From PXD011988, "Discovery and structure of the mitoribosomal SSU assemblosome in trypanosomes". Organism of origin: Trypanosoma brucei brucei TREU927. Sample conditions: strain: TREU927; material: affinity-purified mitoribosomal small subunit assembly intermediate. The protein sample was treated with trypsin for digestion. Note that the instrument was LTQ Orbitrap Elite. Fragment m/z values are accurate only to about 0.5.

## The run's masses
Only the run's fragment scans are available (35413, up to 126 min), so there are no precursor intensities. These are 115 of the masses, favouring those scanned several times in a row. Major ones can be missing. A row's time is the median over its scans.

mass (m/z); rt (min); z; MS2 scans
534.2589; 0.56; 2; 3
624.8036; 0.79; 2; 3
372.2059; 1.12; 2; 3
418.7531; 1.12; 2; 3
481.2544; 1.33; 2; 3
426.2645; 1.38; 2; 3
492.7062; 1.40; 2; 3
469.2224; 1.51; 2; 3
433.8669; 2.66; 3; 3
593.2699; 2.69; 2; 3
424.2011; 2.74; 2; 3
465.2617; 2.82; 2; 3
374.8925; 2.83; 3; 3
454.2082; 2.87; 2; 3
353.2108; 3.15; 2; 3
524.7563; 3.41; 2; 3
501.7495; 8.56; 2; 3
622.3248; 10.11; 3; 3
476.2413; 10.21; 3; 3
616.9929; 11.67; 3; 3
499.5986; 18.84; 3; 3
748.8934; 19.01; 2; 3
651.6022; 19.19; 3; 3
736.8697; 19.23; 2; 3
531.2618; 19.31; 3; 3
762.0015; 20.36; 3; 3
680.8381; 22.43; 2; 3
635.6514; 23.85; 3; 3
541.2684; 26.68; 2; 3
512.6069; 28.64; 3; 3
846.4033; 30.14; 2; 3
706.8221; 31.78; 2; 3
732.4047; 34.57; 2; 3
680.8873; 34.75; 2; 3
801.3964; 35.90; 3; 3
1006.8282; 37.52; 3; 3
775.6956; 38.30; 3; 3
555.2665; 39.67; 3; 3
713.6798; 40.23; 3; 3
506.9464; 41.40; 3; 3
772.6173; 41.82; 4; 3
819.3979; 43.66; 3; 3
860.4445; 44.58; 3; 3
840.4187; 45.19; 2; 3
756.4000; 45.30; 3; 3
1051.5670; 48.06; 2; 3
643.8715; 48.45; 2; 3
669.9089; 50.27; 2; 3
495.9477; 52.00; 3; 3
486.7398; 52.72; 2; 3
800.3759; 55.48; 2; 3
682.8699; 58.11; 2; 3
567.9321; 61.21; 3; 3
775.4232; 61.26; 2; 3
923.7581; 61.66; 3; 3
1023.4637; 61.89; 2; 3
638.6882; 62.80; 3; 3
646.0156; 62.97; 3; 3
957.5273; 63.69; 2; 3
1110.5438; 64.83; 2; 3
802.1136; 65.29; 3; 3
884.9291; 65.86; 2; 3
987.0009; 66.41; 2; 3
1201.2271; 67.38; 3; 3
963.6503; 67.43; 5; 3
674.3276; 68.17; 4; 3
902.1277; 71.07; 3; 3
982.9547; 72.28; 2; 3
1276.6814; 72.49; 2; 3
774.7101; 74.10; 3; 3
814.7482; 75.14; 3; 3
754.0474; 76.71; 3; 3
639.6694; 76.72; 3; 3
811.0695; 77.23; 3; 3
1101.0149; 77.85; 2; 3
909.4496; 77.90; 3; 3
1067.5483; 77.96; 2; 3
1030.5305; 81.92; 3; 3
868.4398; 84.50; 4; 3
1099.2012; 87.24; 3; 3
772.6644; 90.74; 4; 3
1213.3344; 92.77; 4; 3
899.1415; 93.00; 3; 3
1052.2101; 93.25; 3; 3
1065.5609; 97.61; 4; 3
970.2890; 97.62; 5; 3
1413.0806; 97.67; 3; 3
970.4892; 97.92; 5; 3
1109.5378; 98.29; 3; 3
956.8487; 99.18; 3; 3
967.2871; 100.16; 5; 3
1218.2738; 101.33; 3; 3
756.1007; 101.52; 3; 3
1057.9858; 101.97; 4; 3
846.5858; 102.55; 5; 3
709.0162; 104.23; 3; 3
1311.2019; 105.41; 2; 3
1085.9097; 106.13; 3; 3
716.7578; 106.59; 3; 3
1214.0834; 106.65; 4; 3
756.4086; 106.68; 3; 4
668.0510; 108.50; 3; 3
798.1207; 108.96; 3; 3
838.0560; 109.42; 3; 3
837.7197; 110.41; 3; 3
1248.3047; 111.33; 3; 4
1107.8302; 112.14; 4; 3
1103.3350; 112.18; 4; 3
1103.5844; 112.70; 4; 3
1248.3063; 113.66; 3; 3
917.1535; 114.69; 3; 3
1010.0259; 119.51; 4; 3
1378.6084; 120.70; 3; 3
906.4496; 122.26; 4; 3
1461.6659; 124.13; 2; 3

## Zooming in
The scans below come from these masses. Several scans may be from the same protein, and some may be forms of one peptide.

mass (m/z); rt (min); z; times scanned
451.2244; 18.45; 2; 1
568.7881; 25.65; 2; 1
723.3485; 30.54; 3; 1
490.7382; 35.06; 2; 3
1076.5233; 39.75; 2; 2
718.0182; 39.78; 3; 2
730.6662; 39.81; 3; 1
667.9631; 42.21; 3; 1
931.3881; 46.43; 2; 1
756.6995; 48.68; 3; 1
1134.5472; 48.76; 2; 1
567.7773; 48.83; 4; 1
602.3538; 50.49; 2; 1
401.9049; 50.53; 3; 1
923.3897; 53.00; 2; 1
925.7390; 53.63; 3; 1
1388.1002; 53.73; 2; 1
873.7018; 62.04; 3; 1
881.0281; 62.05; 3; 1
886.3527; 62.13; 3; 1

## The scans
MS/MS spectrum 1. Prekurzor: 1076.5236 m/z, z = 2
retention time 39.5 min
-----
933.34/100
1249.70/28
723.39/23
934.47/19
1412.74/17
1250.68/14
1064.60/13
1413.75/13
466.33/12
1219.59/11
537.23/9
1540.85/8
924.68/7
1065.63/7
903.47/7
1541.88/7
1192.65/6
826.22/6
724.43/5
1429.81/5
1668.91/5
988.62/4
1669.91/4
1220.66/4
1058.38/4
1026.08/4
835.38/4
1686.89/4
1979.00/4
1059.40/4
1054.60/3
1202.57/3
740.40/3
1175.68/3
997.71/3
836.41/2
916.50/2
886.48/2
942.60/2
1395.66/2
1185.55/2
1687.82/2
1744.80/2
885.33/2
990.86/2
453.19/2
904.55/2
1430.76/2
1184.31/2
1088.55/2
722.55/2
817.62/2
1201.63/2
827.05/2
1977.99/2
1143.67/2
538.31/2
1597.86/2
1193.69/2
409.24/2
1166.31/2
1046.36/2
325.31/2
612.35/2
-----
Assignments: 409.24 -> y3 +PHR | 537.23 -> y5 +AG | 1064.60 -> y9 | 1192.65 -> y10 +Q | 1249.70 -> y11 +G | 1412.74 -> y12 +Y | 1540.85 -> y13 +Q | 933.34 -> y16²⁺ +PVQ | 997.71 -> y17²⁺ +E | 1026.08 -> y18²⁺ +G | 612.35 -> b6 | 740.40 -> b7 +Q | 903.47 -> b8 +Y | 1088.55 -> b10 +GQ | 1219.59 -> b11 +M | 1429.81 -> b13 +PI | 1686.89 -> b15 +WA | 1977.99 -> b18 +GPH | 916.50 -> y8-NH3 | 1175.68 -> y10-NH3 | 1395.66 -> y12-NH3 | 988.62 -> y17-H2O²⁺ | 885.33 -> b8-H2O | 886.48 -> b8-NH3 | 942.60 -> b9-H2O | 1201.63 -> b11-H2O | 1202.57 -> b11-NH3 | 1597.86 -> b14-H2O | 466.33 -> y4 or b5-H2O | 723.39 -> y6 or b7-NH3 | 538.31 -> y5+i | 904.55 -> b8+i | 1065.63 -> y9+i | 1193.69 -> y10+i | 1220.66 -> b11+i | 1250.68 -> y11+i | 1413.75 -> y12+i | 1430.76 -> b13+i | 1541.88 -> y13+i | 1687.82 -> b15+i
Proposed peptides: {"TGEPVQQYGQMPIWAGPHR": "99%"}
Protein: Uncharacterized protein (Tb09.211.2430, Q38DR3)

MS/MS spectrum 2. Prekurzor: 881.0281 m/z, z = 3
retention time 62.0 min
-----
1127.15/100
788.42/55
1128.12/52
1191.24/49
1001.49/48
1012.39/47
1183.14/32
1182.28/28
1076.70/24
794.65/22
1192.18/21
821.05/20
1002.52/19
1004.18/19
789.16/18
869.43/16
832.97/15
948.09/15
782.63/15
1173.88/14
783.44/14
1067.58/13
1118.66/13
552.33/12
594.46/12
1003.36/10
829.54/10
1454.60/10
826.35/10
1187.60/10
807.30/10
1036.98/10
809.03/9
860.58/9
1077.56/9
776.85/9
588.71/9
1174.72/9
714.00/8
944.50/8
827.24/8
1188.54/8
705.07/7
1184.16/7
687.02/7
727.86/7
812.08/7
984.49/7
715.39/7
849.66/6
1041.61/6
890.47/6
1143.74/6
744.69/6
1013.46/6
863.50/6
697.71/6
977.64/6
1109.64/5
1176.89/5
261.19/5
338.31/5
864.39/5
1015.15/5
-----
Assignments: 338.31 -> y2 +YR | 552.33 -> y4 +DV | 715.39 -> y5 +Y | 829.54 -> y6 +N | 944.50 -> y7 +D | 1001.49 -> y8 +G | 1187.60 -> y9 +W | 594.46 -> y9²⁺ | 809.03 -> y12²⁺ +E(na)DY | 890.47 -> y13²⁺ +Y | 948.09 -> y14²⁺ +D | 1012.39 -> y15²⁺ +Q | 1076.70 -> y16²⁺ +E | 1127.15 -> y17²⁺ +T | 1191.24 -> y18²⁺ +Q | 261.19 -> b2 +FL | 588.71 -> b9²⁺ | 1454.60 -> b11 +DY | 727.86 -> b11²⁺ | 821.05 -> b12²⁺ +W | 849.66 -> b13²⁺ +G | 984.49 -> y8-NH3 | 1067.58 -> y16-H2O²⁺ | 1002.52 -> y8+i | 1188.54 -> y9+i
Proposed peptides: {"FLQTEQDYEDYWGDNYDVYR and a sodium ion in place of a proton (+21.982 Da), position not fixed by the fragments": "90%"}
Protein: Uncharacterized protein (Tb09.211.2430, Q38DR3)

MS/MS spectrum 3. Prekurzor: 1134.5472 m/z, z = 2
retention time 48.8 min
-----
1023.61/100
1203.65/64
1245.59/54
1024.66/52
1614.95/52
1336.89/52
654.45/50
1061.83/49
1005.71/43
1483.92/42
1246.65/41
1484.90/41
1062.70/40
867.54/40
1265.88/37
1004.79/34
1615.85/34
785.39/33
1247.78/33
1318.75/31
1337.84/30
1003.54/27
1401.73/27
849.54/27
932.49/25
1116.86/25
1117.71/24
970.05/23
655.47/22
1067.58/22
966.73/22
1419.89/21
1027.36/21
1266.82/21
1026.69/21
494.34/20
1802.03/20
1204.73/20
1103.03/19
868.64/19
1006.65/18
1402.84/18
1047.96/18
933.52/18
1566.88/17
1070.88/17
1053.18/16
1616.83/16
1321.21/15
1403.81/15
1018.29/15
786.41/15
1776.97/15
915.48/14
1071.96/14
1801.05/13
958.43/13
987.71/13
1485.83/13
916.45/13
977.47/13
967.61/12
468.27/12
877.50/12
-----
Assignments: 654.45 -> y6 | 867.54 -> y8 +NV | 966.73 -> y9 +V | 1023.61 -> y10 +G | 1265.88 -> y12 +EI | 1336.89 -> y13 +A | 1483.92 -> y14 +F | 1614.95 -> y15 +M | 1801.05 -> y16 +W | 1026.69 -> y18²⁺ +HN | 468.27 -> b4 | 785.39 -> b6 +WM | 932.49 -> b7 +F | 1003.54 -> b8 +A | 1245.59 -> b10 +EI | 1401.73 -> b12 +GV | 1061.83 -> b19²⁺ | 849.54 -> y8-H2O | 915.48 -> b7-NH3 | 655.47 -> y6+i | 786.41 -> b6+i | 868.64 -> y8+i | 933.52 -> b7+i | 967.61 -> y9+i | 1024.66 -> y10+i | 1246.65 -> b10+i | 1266.82 -> y12+i | 1337.84 -> y13+i | 1402.84 -> b12+i | 1484.90 -> y14+i | 1615.85 -> y15+i
Proposed peptides: {"SEHNWMFAEIGVNVGHEALK": "99%"}
Protein: Uncharacterized protein (Tb09.211.2430, Q38DR3)

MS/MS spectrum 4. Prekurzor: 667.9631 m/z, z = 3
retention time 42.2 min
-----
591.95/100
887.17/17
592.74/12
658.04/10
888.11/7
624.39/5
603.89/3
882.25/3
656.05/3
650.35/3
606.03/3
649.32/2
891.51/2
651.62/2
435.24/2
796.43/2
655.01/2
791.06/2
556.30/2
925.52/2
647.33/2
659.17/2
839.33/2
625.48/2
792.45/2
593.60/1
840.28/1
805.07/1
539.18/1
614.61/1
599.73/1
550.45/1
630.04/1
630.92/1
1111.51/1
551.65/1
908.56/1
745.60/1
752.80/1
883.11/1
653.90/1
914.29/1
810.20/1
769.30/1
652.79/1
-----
Assignments: 606.03 -> y9²⁺ | 891.51 -> b8 | 603.89 -> b10²⁺ +WE | 650.35 -> a6
Proposed peptides: {"REASYANVWEMDDPYR": "90%"}
Protein: Uncharacterized protein (Tb09.211.2430, Q38DR3)

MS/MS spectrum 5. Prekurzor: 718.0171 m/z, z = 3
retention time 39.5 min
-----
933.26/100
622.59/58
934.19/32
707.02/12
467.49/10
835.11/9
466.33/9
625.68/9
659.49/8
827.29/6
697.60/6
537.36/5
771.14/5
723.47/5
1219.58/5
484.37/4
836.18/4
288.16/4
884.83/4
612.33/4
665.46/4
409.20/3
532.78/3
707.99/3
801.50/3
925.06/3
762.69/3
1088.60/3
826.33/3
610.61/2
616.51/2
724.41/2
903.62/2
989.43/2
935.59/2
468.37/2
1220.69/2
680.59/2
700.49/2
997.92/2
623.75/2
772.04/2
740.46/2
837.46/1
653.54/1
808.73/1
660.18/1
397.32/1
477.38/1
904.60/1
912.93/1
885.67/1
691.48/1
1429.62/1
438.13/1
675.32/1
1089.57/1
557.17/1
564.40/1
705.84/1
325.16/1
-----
Same neutral mass as scan 1, at another charge and at about the same time. Shared peaks include that scan's b6, b8, b10, b11, y3, y5 and y16²⁺.
Assignments: 409.20 -> y3 +PHR | 466.33 -> y4 +G | 537.36 -> y5 +A | 723.47 -> y6 +W | 467.49 -> y8²⁺ +PI | 532.78 -> y9²⁺ +M | 625.68 -> y11²⁺ +GQ | 707.02 -> y12²⁺ +Y | 771.14 -> y13²⁺ +Q | 884.83 -> y15²⁺ +VQ | 933.26 -> y16²⁺ +P | 622.59 -> y16³⁺ | 665.46 -> y17³⁺ +E | 288.16 -> b3 +TGE | 484.37 -> b5 +PV | 612.33 -> b6 +Q | 903.62 -> b8 +QY | 1088.60 -> b10 +GQ | 1219.58 -> b11 +M | 610.61 -> b11²⁺ | 835.11 -> y14²⁺ or b15-H2O²⁺ | 724.41 -> y6+i | 904.60 -> b8+i | 1089.57 -> b10+i | 1220.69 -> b11+i
Proposed peptides: {"TGEPVQQYGQMPIWAGPHR": "99%"}
Protein: Uncharacterized protein (Tb09.211.2430, Q38DR3)

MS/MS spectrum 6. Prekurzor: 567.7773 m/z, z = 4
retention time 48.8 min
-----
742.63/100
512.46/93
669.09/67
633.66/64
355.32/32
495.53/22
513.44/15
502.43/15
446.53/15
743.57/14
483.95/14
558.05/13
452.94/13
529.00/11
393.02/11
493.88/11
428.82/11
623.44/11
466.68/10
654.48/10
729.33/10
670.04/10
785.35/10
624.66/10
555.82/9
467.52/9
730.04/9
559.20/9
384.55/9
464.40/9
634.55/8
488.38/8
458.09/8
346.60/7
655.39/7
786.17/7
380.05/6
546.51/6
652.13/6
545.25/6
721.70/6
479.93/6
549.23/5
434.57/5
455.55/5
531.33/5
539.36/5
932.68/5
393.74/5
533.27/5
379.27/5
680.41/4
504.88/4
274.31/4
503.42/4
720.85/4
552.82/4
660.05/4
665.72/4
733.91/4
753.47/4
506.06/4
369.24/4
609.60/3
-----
Assignments: 654.48 -> y6 | 753.47 -> y7 +V | 483.95 -> y9²⁺ +VN | 512.46 -> y10²⁺ +G | 633.66 -> y12²⁺ +EI | 669.09 -> y13²⁺ +A | 446.53 -> y13³⁺ | 742.63 -> y14²⁺ +F | 495.53 -> y14³⁺ | 785.35 -> b6 | 466.68 -> b7²⁺ +F | 502.43 -> b8²⁺ +A | 623.44 -> b10²⁺ +EI
Proposed peptides: {"SEHNWMFAEIGVNVGHEALK": "99%"}
Protein: Uncharacterized protein (Tb09.211.2430, Q38DR3)

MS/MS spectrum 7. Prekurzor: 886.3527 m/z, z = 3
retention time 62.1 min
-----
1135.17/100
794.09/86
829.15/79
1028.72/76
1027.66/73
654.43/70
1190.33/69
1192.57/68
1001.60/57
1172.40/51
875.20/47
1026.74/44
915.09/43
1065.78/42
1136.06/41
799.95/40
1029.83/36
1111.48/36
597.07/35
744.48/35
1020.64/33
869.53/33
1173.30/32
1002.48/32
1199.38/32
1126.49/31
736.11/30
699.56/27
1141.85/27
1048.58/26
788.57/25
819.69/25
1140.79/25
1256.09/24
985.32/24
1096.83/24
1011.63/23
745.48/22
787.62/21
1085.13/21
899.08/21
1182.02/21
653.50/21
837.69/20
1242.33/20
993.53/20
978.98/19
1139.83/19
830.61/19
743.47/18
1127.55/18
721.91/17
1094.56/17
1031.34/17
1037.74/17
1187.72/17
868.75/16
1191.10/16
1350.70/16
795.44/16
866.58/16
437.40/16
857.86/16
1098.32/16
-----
Assignments: 437.40 -> y3 +VYR | 1001.60 -> y8 | 1187.72 -> y9 +W | 1350.70 -> y10 +Y | 1135.17 -> y17²⁺ | 1199.38 -> y18²⁺ +Q | 1192.57 -> b9 | 654.43 -> b10²⁺ +D | 736.11 -> b11²⁺ +Y | 829.15 -> b12²⁺ +W | 915.09 -> b14²⁺ +GD | 1242.33 -> b19²⁺ | 1002.48 -> y8+i
Proposed peptides: {"FLQTEQDYEDYWGDNYDVYR + a calcium ion in place of two protons (+37.947 Da) (site open)": "40%", "other": "60%"}
Protein: Uncharacterized protein (Tb09.211.2430, Q38DR3), if the peptide is right

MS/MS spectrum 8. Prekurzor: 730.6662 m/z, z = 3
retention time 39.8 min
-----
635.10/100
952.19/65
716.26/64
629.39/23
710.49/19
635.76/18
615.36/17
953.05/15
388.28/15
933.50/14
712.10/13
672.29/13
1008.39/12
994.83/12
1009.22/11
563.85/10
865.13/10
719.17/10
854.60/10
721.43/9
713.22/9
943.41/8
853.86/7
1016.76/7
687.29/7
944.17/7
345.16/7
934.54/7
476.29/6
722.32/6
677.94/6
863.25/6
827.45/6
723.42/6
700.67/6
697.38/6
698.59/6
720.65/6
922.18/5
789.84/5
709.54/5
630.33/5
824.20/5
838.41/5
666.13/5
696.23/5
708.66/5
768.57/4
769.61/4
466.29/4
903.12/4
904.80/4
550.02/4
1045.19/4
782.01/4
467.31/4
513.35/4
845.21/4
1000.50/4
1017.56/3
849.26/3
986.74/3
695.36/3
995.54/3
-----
Assignments: no assignments
Proposed peptides: no confident match

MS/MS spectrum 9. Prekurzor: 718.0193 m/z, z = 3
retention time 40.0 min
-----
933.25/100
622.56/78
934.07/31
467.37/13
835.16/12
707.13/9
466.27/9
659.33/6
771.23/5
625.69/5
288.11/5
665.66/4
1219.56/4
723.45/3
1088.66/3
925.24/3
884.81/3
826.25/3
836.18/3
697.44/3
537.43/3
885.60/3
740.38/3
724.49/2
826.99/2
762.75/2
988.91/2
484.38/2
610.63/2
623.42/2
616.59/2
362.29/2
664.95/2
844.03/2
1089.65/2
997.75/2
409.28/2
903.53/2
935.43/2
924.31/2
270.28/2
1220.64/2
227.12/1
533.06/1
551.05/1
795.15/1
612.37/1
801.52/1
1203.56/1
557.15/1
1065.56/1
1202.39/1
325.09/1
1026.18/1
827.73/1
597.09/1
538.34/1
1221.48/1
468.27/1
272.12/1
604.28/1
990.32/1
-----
Same neutral mass as scan 1, at another charge. Shared peaks include scan 1's b7, b8, b10, b11, y3, y5, y16²⁺ and y17²⁺.
Assignments: 409.28 -> y3 +PHR | 466.27 -> y4 +G | 537.43 -> y5 +A | 723.45 -> y6 +W | 362.29 -> y6²⁺ | 467.37 -> y8²⁺ +PI | 707.13 -> y12²⁺ | 771.23 -> y13²⁺ +Q | 933.25 -> y16²⁺ +PVQ | 622.56 -> y16³⁺ | 997.75 -> y17²⁺ +E | 288.11 -> b3 +TGE | 484.38 -> b5 +PV | 740.38 -> b7 +QQ | 903.53 -> b8 +Y | 1088.66 -> b10 +GQ | 1219.56 -> b11 +M | 844.03 -> b15²⁺ | 835.16 -> y14²⁺ or b15-H2O²⁺ | 538.34 -> y5+i | 1089.65 -> b10+i | 1220.64 -> b11+i
Proposed peptides: {"TGEPVQQYGQMPIWAGPHR": "99%"}
Protein: Uncharacterized protein (Tb09.211.2430, Q38DR3)

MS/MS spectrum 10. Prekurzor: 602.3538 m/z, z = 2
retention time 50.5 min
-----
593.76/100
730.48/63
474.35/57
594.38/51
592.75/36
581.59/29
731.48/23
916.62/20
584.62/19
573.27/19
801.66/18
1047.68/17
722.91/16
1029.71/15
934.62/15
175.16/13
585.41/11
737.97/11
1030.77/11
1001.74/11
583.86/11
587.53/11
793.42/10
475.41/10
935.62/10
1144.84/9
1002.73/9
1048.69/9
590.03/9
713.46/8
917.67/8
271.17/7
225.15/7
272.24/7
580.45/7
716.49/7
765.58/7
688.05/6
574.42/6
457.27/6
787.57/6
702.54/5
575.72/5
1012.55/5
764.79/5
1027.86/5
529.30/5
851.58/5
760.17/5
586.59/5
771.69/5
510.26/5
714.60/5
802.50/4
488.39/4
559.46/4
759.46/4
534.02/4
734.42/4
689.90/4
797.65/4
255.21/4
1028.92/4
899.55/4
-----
Assignments: 175.16 -> y1 +R | 474.35 -> y3 +WI | 716.49 -> y5 +LE | 787.57 -> y6 +A | 934.62 -> y7 +F | 1047.68 -> y8 +L | 488.39 -> b4 | 730.48 -> b6 +LE | 916.62 -> b7 +W | 1029.71 -> b8 +I | 271.17 -> y2-NH3 | 457.27 -> y3-NH3 | 713.46 -> b6-NH3 | 899.55 -> b7-NH3 | 1012.55 -> b8-NH3 | 702.54 -> a6 | 593.76 -> prec-H2O²⁺ | 475.41 -> y3+i | 714.60 -> b6-NH3+i | 731.48 -> b6+i | 917.67 -> b7+i | 935.62 -> y7+i | 1030.77 -> b8+i | 1048.69 -> y8+i
Proposed peptides: {"RLFALEWIR": "99%"}
Protein: Uncharacterized protein (Tb09.211.2430, Q38DR3)

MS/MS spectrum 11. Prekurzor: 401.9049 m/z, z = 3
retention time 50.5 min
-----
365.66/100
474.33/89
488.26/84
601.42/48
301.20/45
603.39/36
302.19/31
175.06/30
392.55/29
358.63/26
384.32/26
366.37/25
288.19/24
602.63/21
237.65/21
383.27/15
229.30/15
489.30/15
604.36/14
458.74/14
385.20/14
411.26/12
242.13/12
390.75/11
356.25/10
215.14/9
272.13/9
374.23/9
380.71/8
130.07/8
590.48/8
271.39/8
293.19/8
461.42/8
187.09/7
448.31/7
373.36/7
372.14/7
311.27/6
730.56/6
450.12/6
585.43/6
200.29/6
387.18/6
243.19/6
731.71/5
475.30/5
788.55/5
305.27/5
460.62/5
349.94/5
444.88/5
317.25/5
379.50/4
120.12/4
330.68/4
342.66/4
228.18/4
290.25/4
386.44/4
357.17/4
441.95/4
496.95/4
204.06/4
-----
The same neutral mass as scan 10, at another charge and at about the same time. Recurring here: that scan's b4, b6, y1 and y3.
Assignments: 175.06 -> y1 +R | 288.19 -> y2 +I | 474.33 -> y3 +W | 237.65 -> y3²⁺ | 603.39 -> y4 +E | 358.63 -> y5²⁺ +L | 488.26 -> b4 | 601.42 -> b5 +L | 301.20 -> b5²⁺ | 730.56 -> b6 +E | 365.66 -> b6²⁺ | 242.13 -> a2 | 458.74 -> b7²⁺ or y7-H2O²⁺ | 120.12 -> F immonium | 475.30 -> y3+i | 489.30 -> b4+i | 604.36 -> y4+i
Proposed peptides: {"RLFALEWIR": "99%"}
Protein: Uncharacterized protein (Tb09.211.2430, Q38DR3)

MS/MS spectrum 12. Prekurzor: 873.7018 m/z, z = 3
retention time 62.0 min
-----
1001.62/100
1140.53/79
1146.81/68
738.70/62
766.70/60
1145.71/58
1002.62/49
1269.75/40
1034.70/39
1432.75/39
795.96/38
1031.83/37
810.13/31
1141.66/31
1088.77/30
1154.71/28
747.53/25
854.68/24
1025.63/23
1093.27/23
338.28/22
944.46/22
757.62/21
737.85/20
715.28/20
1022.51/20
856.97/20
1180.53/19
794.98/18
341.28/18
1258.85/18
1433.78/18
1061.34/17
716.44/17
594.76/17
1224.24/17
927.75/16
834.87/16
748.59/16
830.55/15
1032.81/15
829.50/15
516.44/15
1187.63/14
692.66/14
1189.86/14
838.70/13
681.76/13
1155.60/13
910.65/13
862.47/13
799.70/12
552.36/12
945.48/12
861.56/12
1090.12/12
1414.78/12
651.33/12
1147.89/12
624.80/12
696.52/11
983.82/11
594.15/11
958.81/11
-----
Compared with scan 2, this peptide measures about 21.98 Da lighter. Recurring here: scan 2's y2, y4, y6, y7, y8 and y9. Moved by the same mass, divided by the ion's charge: that scan's b11 to 1432.75, b12²⁺ to 810.13, b13²⁺ to 838.70.
Assignments: 338.28 -> y2 +YR | 552.36 -> y4 +DV | 829.50 -> y6 +NY | 944.46 -> y7 +D | 1001.62 -> y8 +G | 1187.63 -> y9 +W | 747.53 -> b6 | 862.47 -> b7 +D | 1025.63 -> b8 +Y | 1154.71 -> b9 +E | 1269.75 -> b10 +D | 1432.75 -> b11 +Y | 810.13 -> b12²⁺ +W | 838.70 -> b13²⁺ +G | 1034.70 -> b16²⁺ +DNY | 748.59 -> b6+i | 945.48 -> y7+i | 1002.62 -> y8+i | 1155.60 -> b9+i | 1433.78 -> b11+i
Proposed peptides: {"FLQTEQDYEDYWGDNYDVYR": "99%"}
Protein: Uncharacterized protein (Tb09.211.2430, Q38DR3)

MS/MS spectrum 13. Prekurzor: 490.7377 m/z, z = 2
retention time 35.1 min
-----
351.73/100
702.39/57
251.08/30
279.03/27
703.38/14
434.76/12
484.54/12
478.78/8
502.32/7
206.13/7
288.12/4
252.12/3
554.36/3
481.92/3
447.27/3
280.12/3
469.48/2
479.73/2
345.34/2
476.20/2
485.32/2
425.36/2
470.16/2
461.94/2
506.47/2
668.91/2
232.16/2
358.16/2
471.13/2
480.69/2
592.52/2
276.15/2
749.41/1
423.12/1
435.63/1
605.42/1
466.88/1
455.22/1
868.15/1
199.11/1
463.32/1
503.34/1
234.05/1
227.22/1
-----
Assignments: 345.34 -> y3 +IGR | 476.20 -> y4 +M | 702.39 -> y6 +PE | 351.73 -> y6²⁺ | 279.03 -> b2 +MF | 251.08 -> a2 | 481.92 -> prec-H2O²⁺ | 703.38 -> y6+i
Proposed peptides: {"MFPEMIGR": "99%"}
Protein: Uncharacterized protein (Tb09.211.2430, Q38DR3)

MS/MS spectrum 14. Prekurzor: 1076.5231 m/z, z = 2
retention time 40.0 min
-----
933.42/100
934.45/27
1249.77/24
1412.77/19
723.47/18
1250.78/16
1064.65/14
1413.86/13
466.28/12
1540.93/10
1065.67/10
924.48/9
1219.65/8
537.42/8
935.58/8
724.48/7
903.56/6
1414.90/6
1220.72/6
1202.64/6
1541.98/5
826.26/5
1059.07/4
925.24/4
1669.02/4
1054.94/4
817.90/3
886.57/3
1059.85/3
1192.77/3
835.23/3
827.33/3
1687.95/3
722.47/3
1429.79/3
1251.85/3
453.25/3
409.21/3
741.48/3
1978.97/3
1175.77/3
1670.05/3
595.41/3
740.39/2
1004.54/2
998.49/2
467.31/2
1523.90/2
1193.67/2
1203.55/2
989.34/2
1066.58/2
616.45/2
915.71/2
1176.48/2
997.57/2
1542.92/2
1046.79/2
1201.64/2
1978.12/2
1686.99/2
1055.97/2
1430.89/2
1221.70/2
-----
The same precursor as scan 1. The peaks in common include scan 1's y3, y5, y9, y10, y11, y12, y13 and y17²⁺.
Assignments: 409.21 -> y3 +PHR | 537.42 -> y5 +AG | 1064.65 -> y9 | 1192.77 -> y10 +Q | 1249.77 -> y11 +G | 1412.77 -> y12 +Y | 1540.93 -> y13 +Q | 835.23 -> y14²⁺ +Q | 997.57 -> y17²⁺ +EPV | 740.39 -> b7 | 903.56 -> b8 +Y | 1219.65 -> b11 +GQM | 1429.79 -> b13 +PI | 1686.99 -> b15 +WA | 1978.12 -> b18 +GPH | 1175.77 -> y10-NH3 | 1523.90 -> y13-NH3 | 595.41 -> b6-NH3 | 722.47 -> b7-H2O | 886.57 -> b8-NH3 | 1201.64 -> b11-H2O | 1202.64 -> b11-NH3 | 466.28 -> b5-H2O or y4 | 723.47 -> y6 or b7-NH3 | 933.42 -> y16²⁺ or y8 | 1065.67 -> y9+i | 1193.67 -> y10+i | 1203.55 -> b11-NH3+i | 1220.72 -> b11+i | 1250.78 -> y11+i | 1413.86 -> y12+i | 1430.89 -> b13+i | 1541.98 -> y13+i | 1978.97 -> b18+i
Proposed peptides: {"TGEPVQQYGQMPIWAGPHR": "99%"}
Protein: Uncharacterized protein (Tb09.211.2430, Q38DR3)

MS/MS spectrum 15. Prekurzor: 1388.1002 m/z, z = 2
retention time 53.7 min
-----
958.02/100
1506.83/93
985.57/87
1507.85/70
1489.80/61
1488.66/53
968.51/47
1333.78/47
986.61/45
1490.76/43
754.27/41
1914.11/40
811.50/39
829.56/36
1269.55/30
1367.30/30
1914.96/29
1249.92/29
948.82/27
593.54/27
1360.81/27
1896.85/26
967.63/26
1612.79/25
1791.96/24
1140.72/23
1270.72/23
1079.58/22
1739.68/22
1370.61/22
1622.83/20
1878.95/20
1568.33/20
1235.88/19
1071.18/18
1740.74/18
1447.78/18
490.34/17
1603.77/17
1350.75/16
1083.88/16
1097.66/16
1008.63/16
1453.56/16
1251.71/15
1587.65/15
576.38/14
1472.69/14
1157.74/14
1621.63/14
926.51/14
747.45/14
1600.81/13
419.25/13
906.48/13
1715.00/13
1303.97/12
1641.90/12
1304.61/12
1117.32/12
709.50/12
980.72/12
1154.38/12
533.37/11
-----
Relative to scan 12, the neutral mass is about 156.10 Da heavier. The peaks in common include that scan's b6, b9 and b10. Moved by the same mass: that scan's y6 to 985.57 (y7 here), y8 to 1157.74 (y9 here).
Assignments: 593.54 -> y4 | 985.57 -> y7 +NYD | 1157.74 -> y9 +GD | 1506.83 -> y11 +YW | 754.27 -> y11²⁺ | 1621.63 -> y12 +D | 811.50 -> y12²⁺ | 1914.11 -> y14 +YE | 490.34 -> b4 | 747.45 -> b6 +EQ | 1154.38 -> b9 +DYE | 1269.55 -> b10 +D | 576.38 -> y4-NH3 | 967.63 -> y7-H2O | 1140.72 -> y9-NH3 | 1489.80 -> y11-NH3 | 1603.77 -> y12-H2O | 1896.85 -> y14-NH3 | 1008.63 -> b8-NH3 | 1251.71 -> b10-H2O | 1600.81 -> b12-H2O | 986.61 -> y7+i | 1270.72 -> b10+i | 1490.76 -> y11-NH3+i | 1507.85 -> y11+i | 1914.96 -> y14+i
Proposed peptides: {"FLQTEQDYEDYWGDNYDVYRR": "90%"}
Protein: Uncharacterized protein (Tb09.211.2430, Q38DR3)

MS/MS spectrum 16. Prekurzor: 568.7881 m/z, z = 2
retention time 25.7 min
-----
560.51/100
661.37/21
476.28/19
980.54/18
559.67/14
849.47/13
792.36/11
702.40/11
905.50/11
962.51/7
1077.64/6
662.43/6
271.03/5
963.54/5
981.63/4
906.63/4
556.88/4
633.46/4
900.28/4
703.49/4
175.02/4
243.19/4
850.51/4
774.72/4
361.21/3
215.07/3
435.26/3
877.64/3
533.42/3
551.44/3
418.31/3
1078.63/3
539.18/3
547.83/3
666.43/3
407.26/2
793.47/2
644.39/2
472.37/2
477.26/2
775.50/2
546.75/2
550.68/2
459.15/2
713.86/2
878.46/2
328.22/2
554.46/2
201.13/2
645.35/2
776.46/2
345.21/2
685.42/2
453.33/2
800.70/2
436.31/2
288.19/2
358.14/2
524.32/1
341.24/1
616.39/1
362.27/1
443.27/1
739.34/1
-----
Relative to scan 13, this peptide measures about 156.10 Da heavier. Recurring here: that scan's y4 and y6. Moved by the same mass: that scan's b2 to 435.26 (b3 here).
Assignments: 175.02 -> y1 +R | 476.28 -> y4 +MIG | 702.40 -> y6 +PE | 849.47 -> y7 +F | 980.54 -> y8 +M | 288.19 -> b2 +RM | 435.26 -> b3 +F | 661.37 -> b5 +PE | 792.36 -> b6 +M | 905.50 -> b7 +I | 215.07 -> y2-NH3 | 328.22 -> y3-NH3 | 418.31 -> b3-NH3 | 644.39 -> b5-NH3 | 407.26 -> a3 | 559.67 -> prec-H2O²⁺ | 477.26 -> y4+i | 662.43 -> b5+i | 703.49 -> y6+i | 793.47 -> b6+i | 850.51 -> y7+i | 906.63 -> b7+i | 981.63 -> y8+i
Proposed peptides: {"RMFPEMIGR": "99%"}
Protein: Uncharacterized protein (Tb09.211.2430, Q38DR3)

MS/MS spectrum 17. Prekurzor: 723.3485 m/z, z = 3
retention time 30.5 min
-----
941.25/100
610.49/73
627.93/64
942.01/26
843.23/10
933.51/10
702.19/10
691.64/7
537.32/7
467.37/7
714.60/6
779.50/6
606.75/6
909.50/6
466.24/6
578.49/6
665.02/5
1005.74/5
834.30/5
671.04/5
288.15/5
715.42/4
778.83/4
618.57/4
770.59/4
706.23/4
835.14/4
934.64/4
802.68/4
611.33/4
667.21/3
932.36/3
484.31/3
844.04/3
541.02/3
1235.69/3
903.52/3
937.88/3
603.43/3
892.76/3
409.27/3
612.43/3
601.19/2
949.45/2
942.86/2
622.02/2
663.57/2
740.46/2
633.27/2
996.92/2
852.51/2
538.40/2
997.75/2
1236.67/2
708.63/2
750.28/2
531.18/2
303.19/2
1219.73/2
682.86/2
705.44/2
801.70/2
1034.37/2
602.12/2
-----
Compared with scan 9, the neutral mass is about 15.99 Da heavier. The peaks in common include that scan's b3, b5, b7, b8, y3 and y5. Shifted by that mass, divided by the ion's charge: that scan's b11 to 1235.69, y16²⁺ to 941.25, y16³⁺ to 627.93, y17²⁺ to 1005.74.
Assignments: 409.27 -> y3 +PHR | 537.32 -> y5 +AG | 933.51 -> y8 +PIW | 541.02 -> y9²⁺ +M(ox) | 941.25 -> y16²⁺ | 627.93 -> y16³⁺ | 1005.74 -> y17²⁺ +E | 288.15 -> b3 +TGE | 484.31 -> b5 +PV | 740.46 -> b7 +QQ | 903.52 -> b8 +Y | 1235.69 -> b11 +GQM(ox) | 843.23 -> y14²⁺ or b15-H2O²⁺ | 538.40 -> y5+i | 934.64 -> y8+i | 1236.67 -> b11+i
Proposed peptides: {"TGEPVQQYGQM(ox)PIWAGPHR": "99%"}
Protein: Uncharacterized protein (Tb09.211.2430, Q38DR3)

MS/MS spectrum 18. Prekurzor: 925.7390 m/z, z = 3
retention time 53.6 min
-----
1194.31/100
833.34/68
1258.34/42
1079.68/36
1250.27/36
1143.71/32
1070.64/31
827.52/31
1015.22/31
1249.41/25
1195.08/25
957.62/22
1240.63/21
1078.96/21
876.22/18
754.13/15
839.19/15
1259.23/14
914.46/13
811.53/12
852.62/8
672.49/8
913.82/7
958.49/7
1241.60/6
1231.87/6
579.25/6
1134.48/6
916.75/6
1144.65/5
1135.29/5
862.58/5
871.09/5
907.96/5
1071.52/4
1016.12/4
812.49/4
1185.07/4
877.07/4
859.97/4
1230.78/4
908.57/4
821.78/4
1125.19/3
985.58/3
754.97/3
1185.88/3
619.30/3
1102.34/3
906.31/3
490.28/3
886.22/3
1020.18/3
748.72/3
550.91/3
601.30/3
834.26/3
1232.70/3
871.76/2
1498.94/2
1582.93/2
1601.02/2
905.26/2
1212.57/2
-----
The same neutral mass as scan 15, in a different charge state and at about the same time. The peaks in common include that scan's b4, y7, y11²⁺ and y12²⁺.
Assignments: 985.58 -> y7 | 550.91 -> y8²⁺ +D | 672.49 -> y10²⁺ +WG | 754.13 -> y11²⁺ +Y | 811.53 -> y12²⁺ +D | 876.22 -> y13²⁺ +E | 957.62 -> y14²⁺ +Y | 1015.22 -> y15²⁺ +D | 1078.96 -> y16²⁺ +Q | 1143.71 -> y17²⁺ +E | 1194.31 -> y18²⁺ +T | 1258.34 -> y19²⁺ +Q | 839.19 -> y19³⁺ | 490.28 -> b4 | 619.30 -> b5 +E | 862.58 -> b7 +QD | 601.30 -> b5-H2O | 1249.41 -> y19-H2O²⁺ or y19-NH3²⁺
Proposed peptides: {"FLQTEQDYEDYWGDNYDVYRR": "99%"}
Protein: Uncharacterized protein (Tb09.211.2430, Q38DR3)

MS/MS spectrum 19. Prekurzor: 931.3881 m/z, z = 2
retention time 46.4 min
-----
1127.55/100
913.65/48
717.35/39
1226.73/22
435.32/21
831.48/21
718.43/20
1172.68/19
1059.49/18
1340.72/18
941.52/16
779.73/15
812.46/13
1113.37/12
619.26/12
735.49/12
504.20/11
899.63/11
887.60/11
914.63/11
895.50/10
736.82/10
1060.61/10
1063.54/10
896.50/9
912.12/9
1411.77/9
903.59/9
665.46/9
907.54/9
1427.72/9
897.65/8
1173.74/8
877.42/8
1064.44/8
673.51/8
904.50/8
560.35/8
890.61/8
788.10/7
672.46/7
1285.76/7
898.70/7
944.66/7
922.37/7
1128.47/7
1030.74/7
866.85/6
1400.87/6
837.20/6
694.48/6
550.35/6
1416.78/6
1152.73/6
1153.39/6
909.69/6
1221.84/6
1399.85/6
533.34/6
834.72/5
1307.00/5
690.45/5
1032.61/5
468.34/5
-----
Assignments: 435.32 -> y3 +PYR | 550.35 -> y4 +D | 665.46 -> y5 +D | 812.46 -> y6 +M(ox) | 941.52 -> y7 +E | 1127.55 -> y8 +W | 1226.73 -> y9 +V | 1340.72 -> y10 +N | 1411.77 -> y11 +A | 788.10 -> y12²⁺ +Y | 831.48 -> y13²⁺ +S | 735.49 -> b7 | 1427.72 -> b12 | 533.34 -> y4-NH3 | 619.26 -> b6-NH3 | 717.35 -> b7-H2O | 903.59 -> b8-H2O | 1032.61 -> b9-H2O | 1128.47 -> y8+i
Proposed peptides: {"EASYANVWEM(ox)DDPYR": "99%"}
Protein: Uncharacterized protein (Tb09.211.2430, Q38DR3)

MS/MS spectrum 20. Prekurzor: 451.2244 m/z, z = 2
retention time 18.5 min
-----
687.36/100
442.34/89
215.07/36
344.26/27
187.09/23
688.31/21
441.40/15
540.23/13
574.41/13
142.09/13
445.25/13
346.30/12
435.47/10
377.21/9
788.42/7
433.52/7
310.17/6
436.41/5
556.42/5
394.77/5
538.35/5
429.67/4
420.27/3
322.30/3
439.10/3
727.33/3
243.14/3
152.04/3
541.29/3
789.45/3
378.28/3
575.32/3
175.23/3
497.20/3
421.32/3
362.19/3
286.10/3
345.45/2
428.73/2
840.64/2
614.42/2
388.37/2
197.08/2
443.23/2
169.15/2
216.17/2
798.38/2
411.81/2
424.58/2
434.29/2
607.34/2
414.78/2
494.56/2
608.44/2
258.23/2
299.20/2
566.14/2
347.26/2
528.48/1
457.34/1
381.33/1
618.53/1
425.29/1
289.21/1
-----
Assignments: 175.23 -> y1 +R | 377.21 -> y3 +SD | 540.23 -> y4 +Y | 687.36 -> y5 +F | 788.42 -> y6 +T | 394.77 -> y6²⁺ | 215.07 -> b2 +IT | 362.19 -> b3 +F | 727.33 -> b6 +YSD | 197.08 -> b2-H2O | 344.26 -> b3-H2O | 187.09 -> a2 | 442.34 -> prec-H2O²⁺ | 378.28 -> y3+i | 541.29 -> y4+i | 688.31 -> y5+i | 789.45 -> y6+i
Proposed peptides: {"ITFYSDR": "99%"}
Protein: Uncharacterized protein (Tb09.211.2430, Q38DR3)

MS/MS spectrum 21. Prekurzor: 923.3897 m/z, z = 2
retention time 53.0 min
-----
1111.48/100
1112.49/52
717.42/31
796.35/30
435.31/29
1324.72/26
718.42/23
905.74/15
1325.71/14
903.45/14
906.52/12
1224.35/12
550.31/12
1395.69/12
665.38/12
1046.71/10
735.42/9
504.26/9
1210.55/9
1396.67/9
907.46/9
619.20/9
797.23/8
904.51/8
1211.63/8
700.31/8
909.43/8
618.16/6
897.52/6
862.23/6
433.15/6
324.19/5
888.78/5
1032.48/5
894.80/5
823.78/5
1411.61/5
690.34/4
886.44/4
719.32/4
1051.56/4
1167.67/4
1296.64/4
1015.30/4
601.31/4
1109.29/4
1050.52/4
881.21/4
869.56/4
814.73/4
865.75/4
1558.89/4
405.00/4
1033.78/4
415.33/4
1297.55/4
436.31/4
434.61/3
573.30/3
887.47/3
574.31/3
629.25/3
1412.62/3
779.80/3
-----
Compared with scan 19, the neutral mass is about 16.00 Da lighter. The peaks in common include scan 19's b7, y3, y4 and y5. Shifted by that mass: that scan's b12 to 1411.61, y6 to 796.35, y8 to 1111.48, y9 to 1210.55, y10 to 1324.72.
Assignments: 435.31 -> y3 +PYR | 550.31 -> y4 +D | 665.38 -> y5 +D | 796.35 -> y6 +M | 1111.48 -> y8 +WE | 1210.55 -> y9 +V | 1324.72 -> y10 +N | 1395.69 -> y11 +A | 735.42 -> b7 | 1050.52 -> b9 +WE | 1296.64 -> b11 +MD | 1411.61 -> b12 +D | 433.15 -> b4-H2O | 504.26 -> b5-H2O | 619.20 -> b6-NH3 | 717.42 -> b7-H2O | 903.45 -> b8-H2O | 1032.48 -> b9-H2O | 436.31 -> y3+i | 797.23 -> y6+i | 1112.49 -> y8+i | 1211.63 -> y9+i | 1297.55 -> b11+i | 1325.71 -> y10+i | 1396.67 -> y11+i | 1412.62 -> b12+i
Proposed peptides: {"EASYANVWEMDDPYR": "99%"}
Protein: Uncharacterized protein (Tb09.211.2430, Q38DR3)

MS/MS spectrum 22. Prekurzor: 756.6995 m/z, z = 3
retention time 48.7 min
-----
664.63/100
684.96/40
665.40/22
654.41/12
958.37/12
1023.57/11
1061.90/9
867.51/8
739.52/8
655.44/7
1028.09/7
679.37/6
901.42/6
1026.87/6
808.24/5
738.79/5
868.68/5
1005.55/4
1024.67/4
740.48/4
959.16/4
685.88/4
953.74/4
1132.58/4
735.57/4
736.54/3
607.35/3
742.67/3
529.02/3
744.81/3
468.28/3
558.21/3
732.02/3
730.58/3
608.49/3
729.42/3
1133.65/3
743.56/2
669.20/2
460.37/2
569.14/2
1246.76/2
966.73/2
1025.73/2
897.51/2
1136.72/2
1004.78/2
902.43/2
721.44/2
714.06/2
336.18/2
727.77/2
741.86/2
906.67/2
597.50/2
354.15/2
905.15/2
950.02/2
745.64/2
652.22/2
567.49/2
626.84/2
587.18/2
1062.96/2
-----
Same neutral mass as scan 3, in a different charge state and at about the same time. The peaks in common include scan 3's b4, b19²⁺, y6, y8, y9 and y10.
Assignments: 460.37 -> y4 | 654.41 -> y6 +GH | 867.51 -> y8 +NV | 966.73 -> y9 +V | 1023.57 -> y10 +G | 1136.72 -> y11 +I | 742.67 -> y14²⁺ +FAE | 958.37 -> y17²⁺ +NWM | 684.96 -> y18³⁺ +H | 354.15 -> b3 +SEH | 468.28 -> b4 +N | 1132.58 -> b9 | 1061.90 -> b19²⁺ | 336.18 -> b3-H2O | 664.63 -> b18-H2O³⁺ or b18-NH3³⁺ | 868.68 -> y8+i | 1024.67 -> y10+i | 1133.65 -> b9+i
Proposed peptides: {"SEHNWMFAEIGVNVGHEALK": "99%"}
Protein: Uncharacterized protein (Tb09.211.2430, Q38DR3)

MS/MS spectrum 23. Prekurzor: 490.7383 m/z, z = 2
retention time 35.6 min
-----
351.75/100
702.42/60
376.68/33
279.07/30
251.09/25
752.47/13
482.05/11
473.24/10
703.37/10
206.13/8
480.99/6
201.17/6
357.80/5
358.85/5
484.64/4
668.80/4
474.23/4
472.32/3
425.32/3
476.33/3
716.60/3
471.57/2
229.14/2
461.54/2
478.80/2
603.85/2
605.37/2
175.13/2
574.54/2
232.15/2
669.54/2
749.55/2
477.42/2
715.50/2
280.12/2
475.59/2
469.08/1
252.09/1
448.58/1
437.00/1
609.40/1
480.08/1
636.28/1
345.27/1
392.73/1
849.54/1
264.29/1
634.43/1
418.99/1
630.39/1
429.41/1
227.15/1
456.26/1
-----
Same precursor as scan 13. Recurring here: scan 13's b2, y4, y6 and y6²⁺.
Assignments: 476.33 -> y4 | 702.42 -> y6 +PE | 351.75 -> y6²⁺ | 425.32 -> y7²⁺ +F | 279.07 -> b2 +MF | 251.09 -> a2 | 482.05 -> prec-H2O²⁺ | 703.37 -> y6+i
Proposed peptides: {"MFPEMIGR": "99%"}
Protein: Uncharacterized protein (Tb09.211.2430, Q38DR3)

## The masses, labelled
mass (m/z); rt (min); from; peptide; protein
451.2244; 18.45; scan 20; ITFYSDR; Uncharacterized protein (Q38DR3)
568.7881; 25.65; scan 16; RMFPEMIGR; Uncharacterized protein (Q38DR3)
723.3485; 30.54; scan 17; TGEPVQQYGQM(ox)PIWAGPHR; Uncharacterized protein (Q38DR3)
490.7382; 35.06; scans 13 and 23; MFPEMIGR; Uncharacterized protein (Q38DR3)
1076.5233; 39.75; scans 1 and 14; TGEPVQQYGQMPIWAGPHR; Uncharacterized protein (Q38DR3)
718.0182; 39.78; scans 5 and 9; TGEPVQQYGQMPIWAGPHR; Uncharacterized protein (Q38DR3)
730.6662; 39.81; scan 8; unlabelled; -
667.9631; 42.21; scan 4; REASYANVWEMDDPYR; Uncharacterized protein (Q38DR3)
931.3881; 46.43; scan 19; EASYANVWEM(ox)DDPYR; Uncharacterized protein (Q38DR3)
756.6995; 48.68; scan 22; SEHNWMFAEIGVNVGHEALK; Uncharacterized protein (Q38DR3)
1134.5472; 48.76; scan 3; SEHNWMFAEIGVNVGHEALK; Uncharacterized protein (Q38DR3)
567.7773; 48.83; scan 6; SEHNWMFAEIGVNVGHEALK; Uncharacterized protein (Q38DR3)
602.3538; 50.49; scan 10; RLFALEWIR; Uncharacterized protein (Q38DR3)
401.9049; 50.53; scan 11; RLFALEWIR; Uncharacterized protein (Q38DR3)
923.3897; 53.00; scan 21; EASYANVWEMDDPYR; Uncharacterized protein (Q38DR3)
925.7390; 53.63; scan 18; FLQTEQDYEDYWGDNYDVYRR; Uncharacterized protein (Q38DR3)
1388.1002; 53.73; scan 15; FLQTEQDYEDYWGDNYDVYRR; Uncharacterized protein (Q38DR3)
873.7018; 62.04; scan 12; FLQTEQDYEDYWGDNYDVYR; Uncharacterized protein (Q38DR3)
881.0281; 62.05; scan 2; FLQTEQDYEDYWGDNYDVYR with a sodium ion in place of a proton (+21.982 Da) (unlocalised); Uncharacterized protein (Q38DR3)
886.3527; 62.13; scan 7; FLQTEQDYEDYWGDNYDVYR plus a calcium ion in place of two protons (+37.947 Da), site not determined (only a guess); Uncharacterized protein (Q38DR3), if the peptide is right

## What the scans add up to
- Scans 1, 2, 3, 4, 5, 6, 9, 10, 11, 12, 13, 14, 15, 16, 17, 18, 19, 20, 21, 22 and 23: 10 peptides of Uncharacterized protein (Tb09.211.2430, Q38DR3). These scans cover residues 324-332, 353-359, 369-432 and 438-457 of its 602 residues. Scan 7 may belong here too.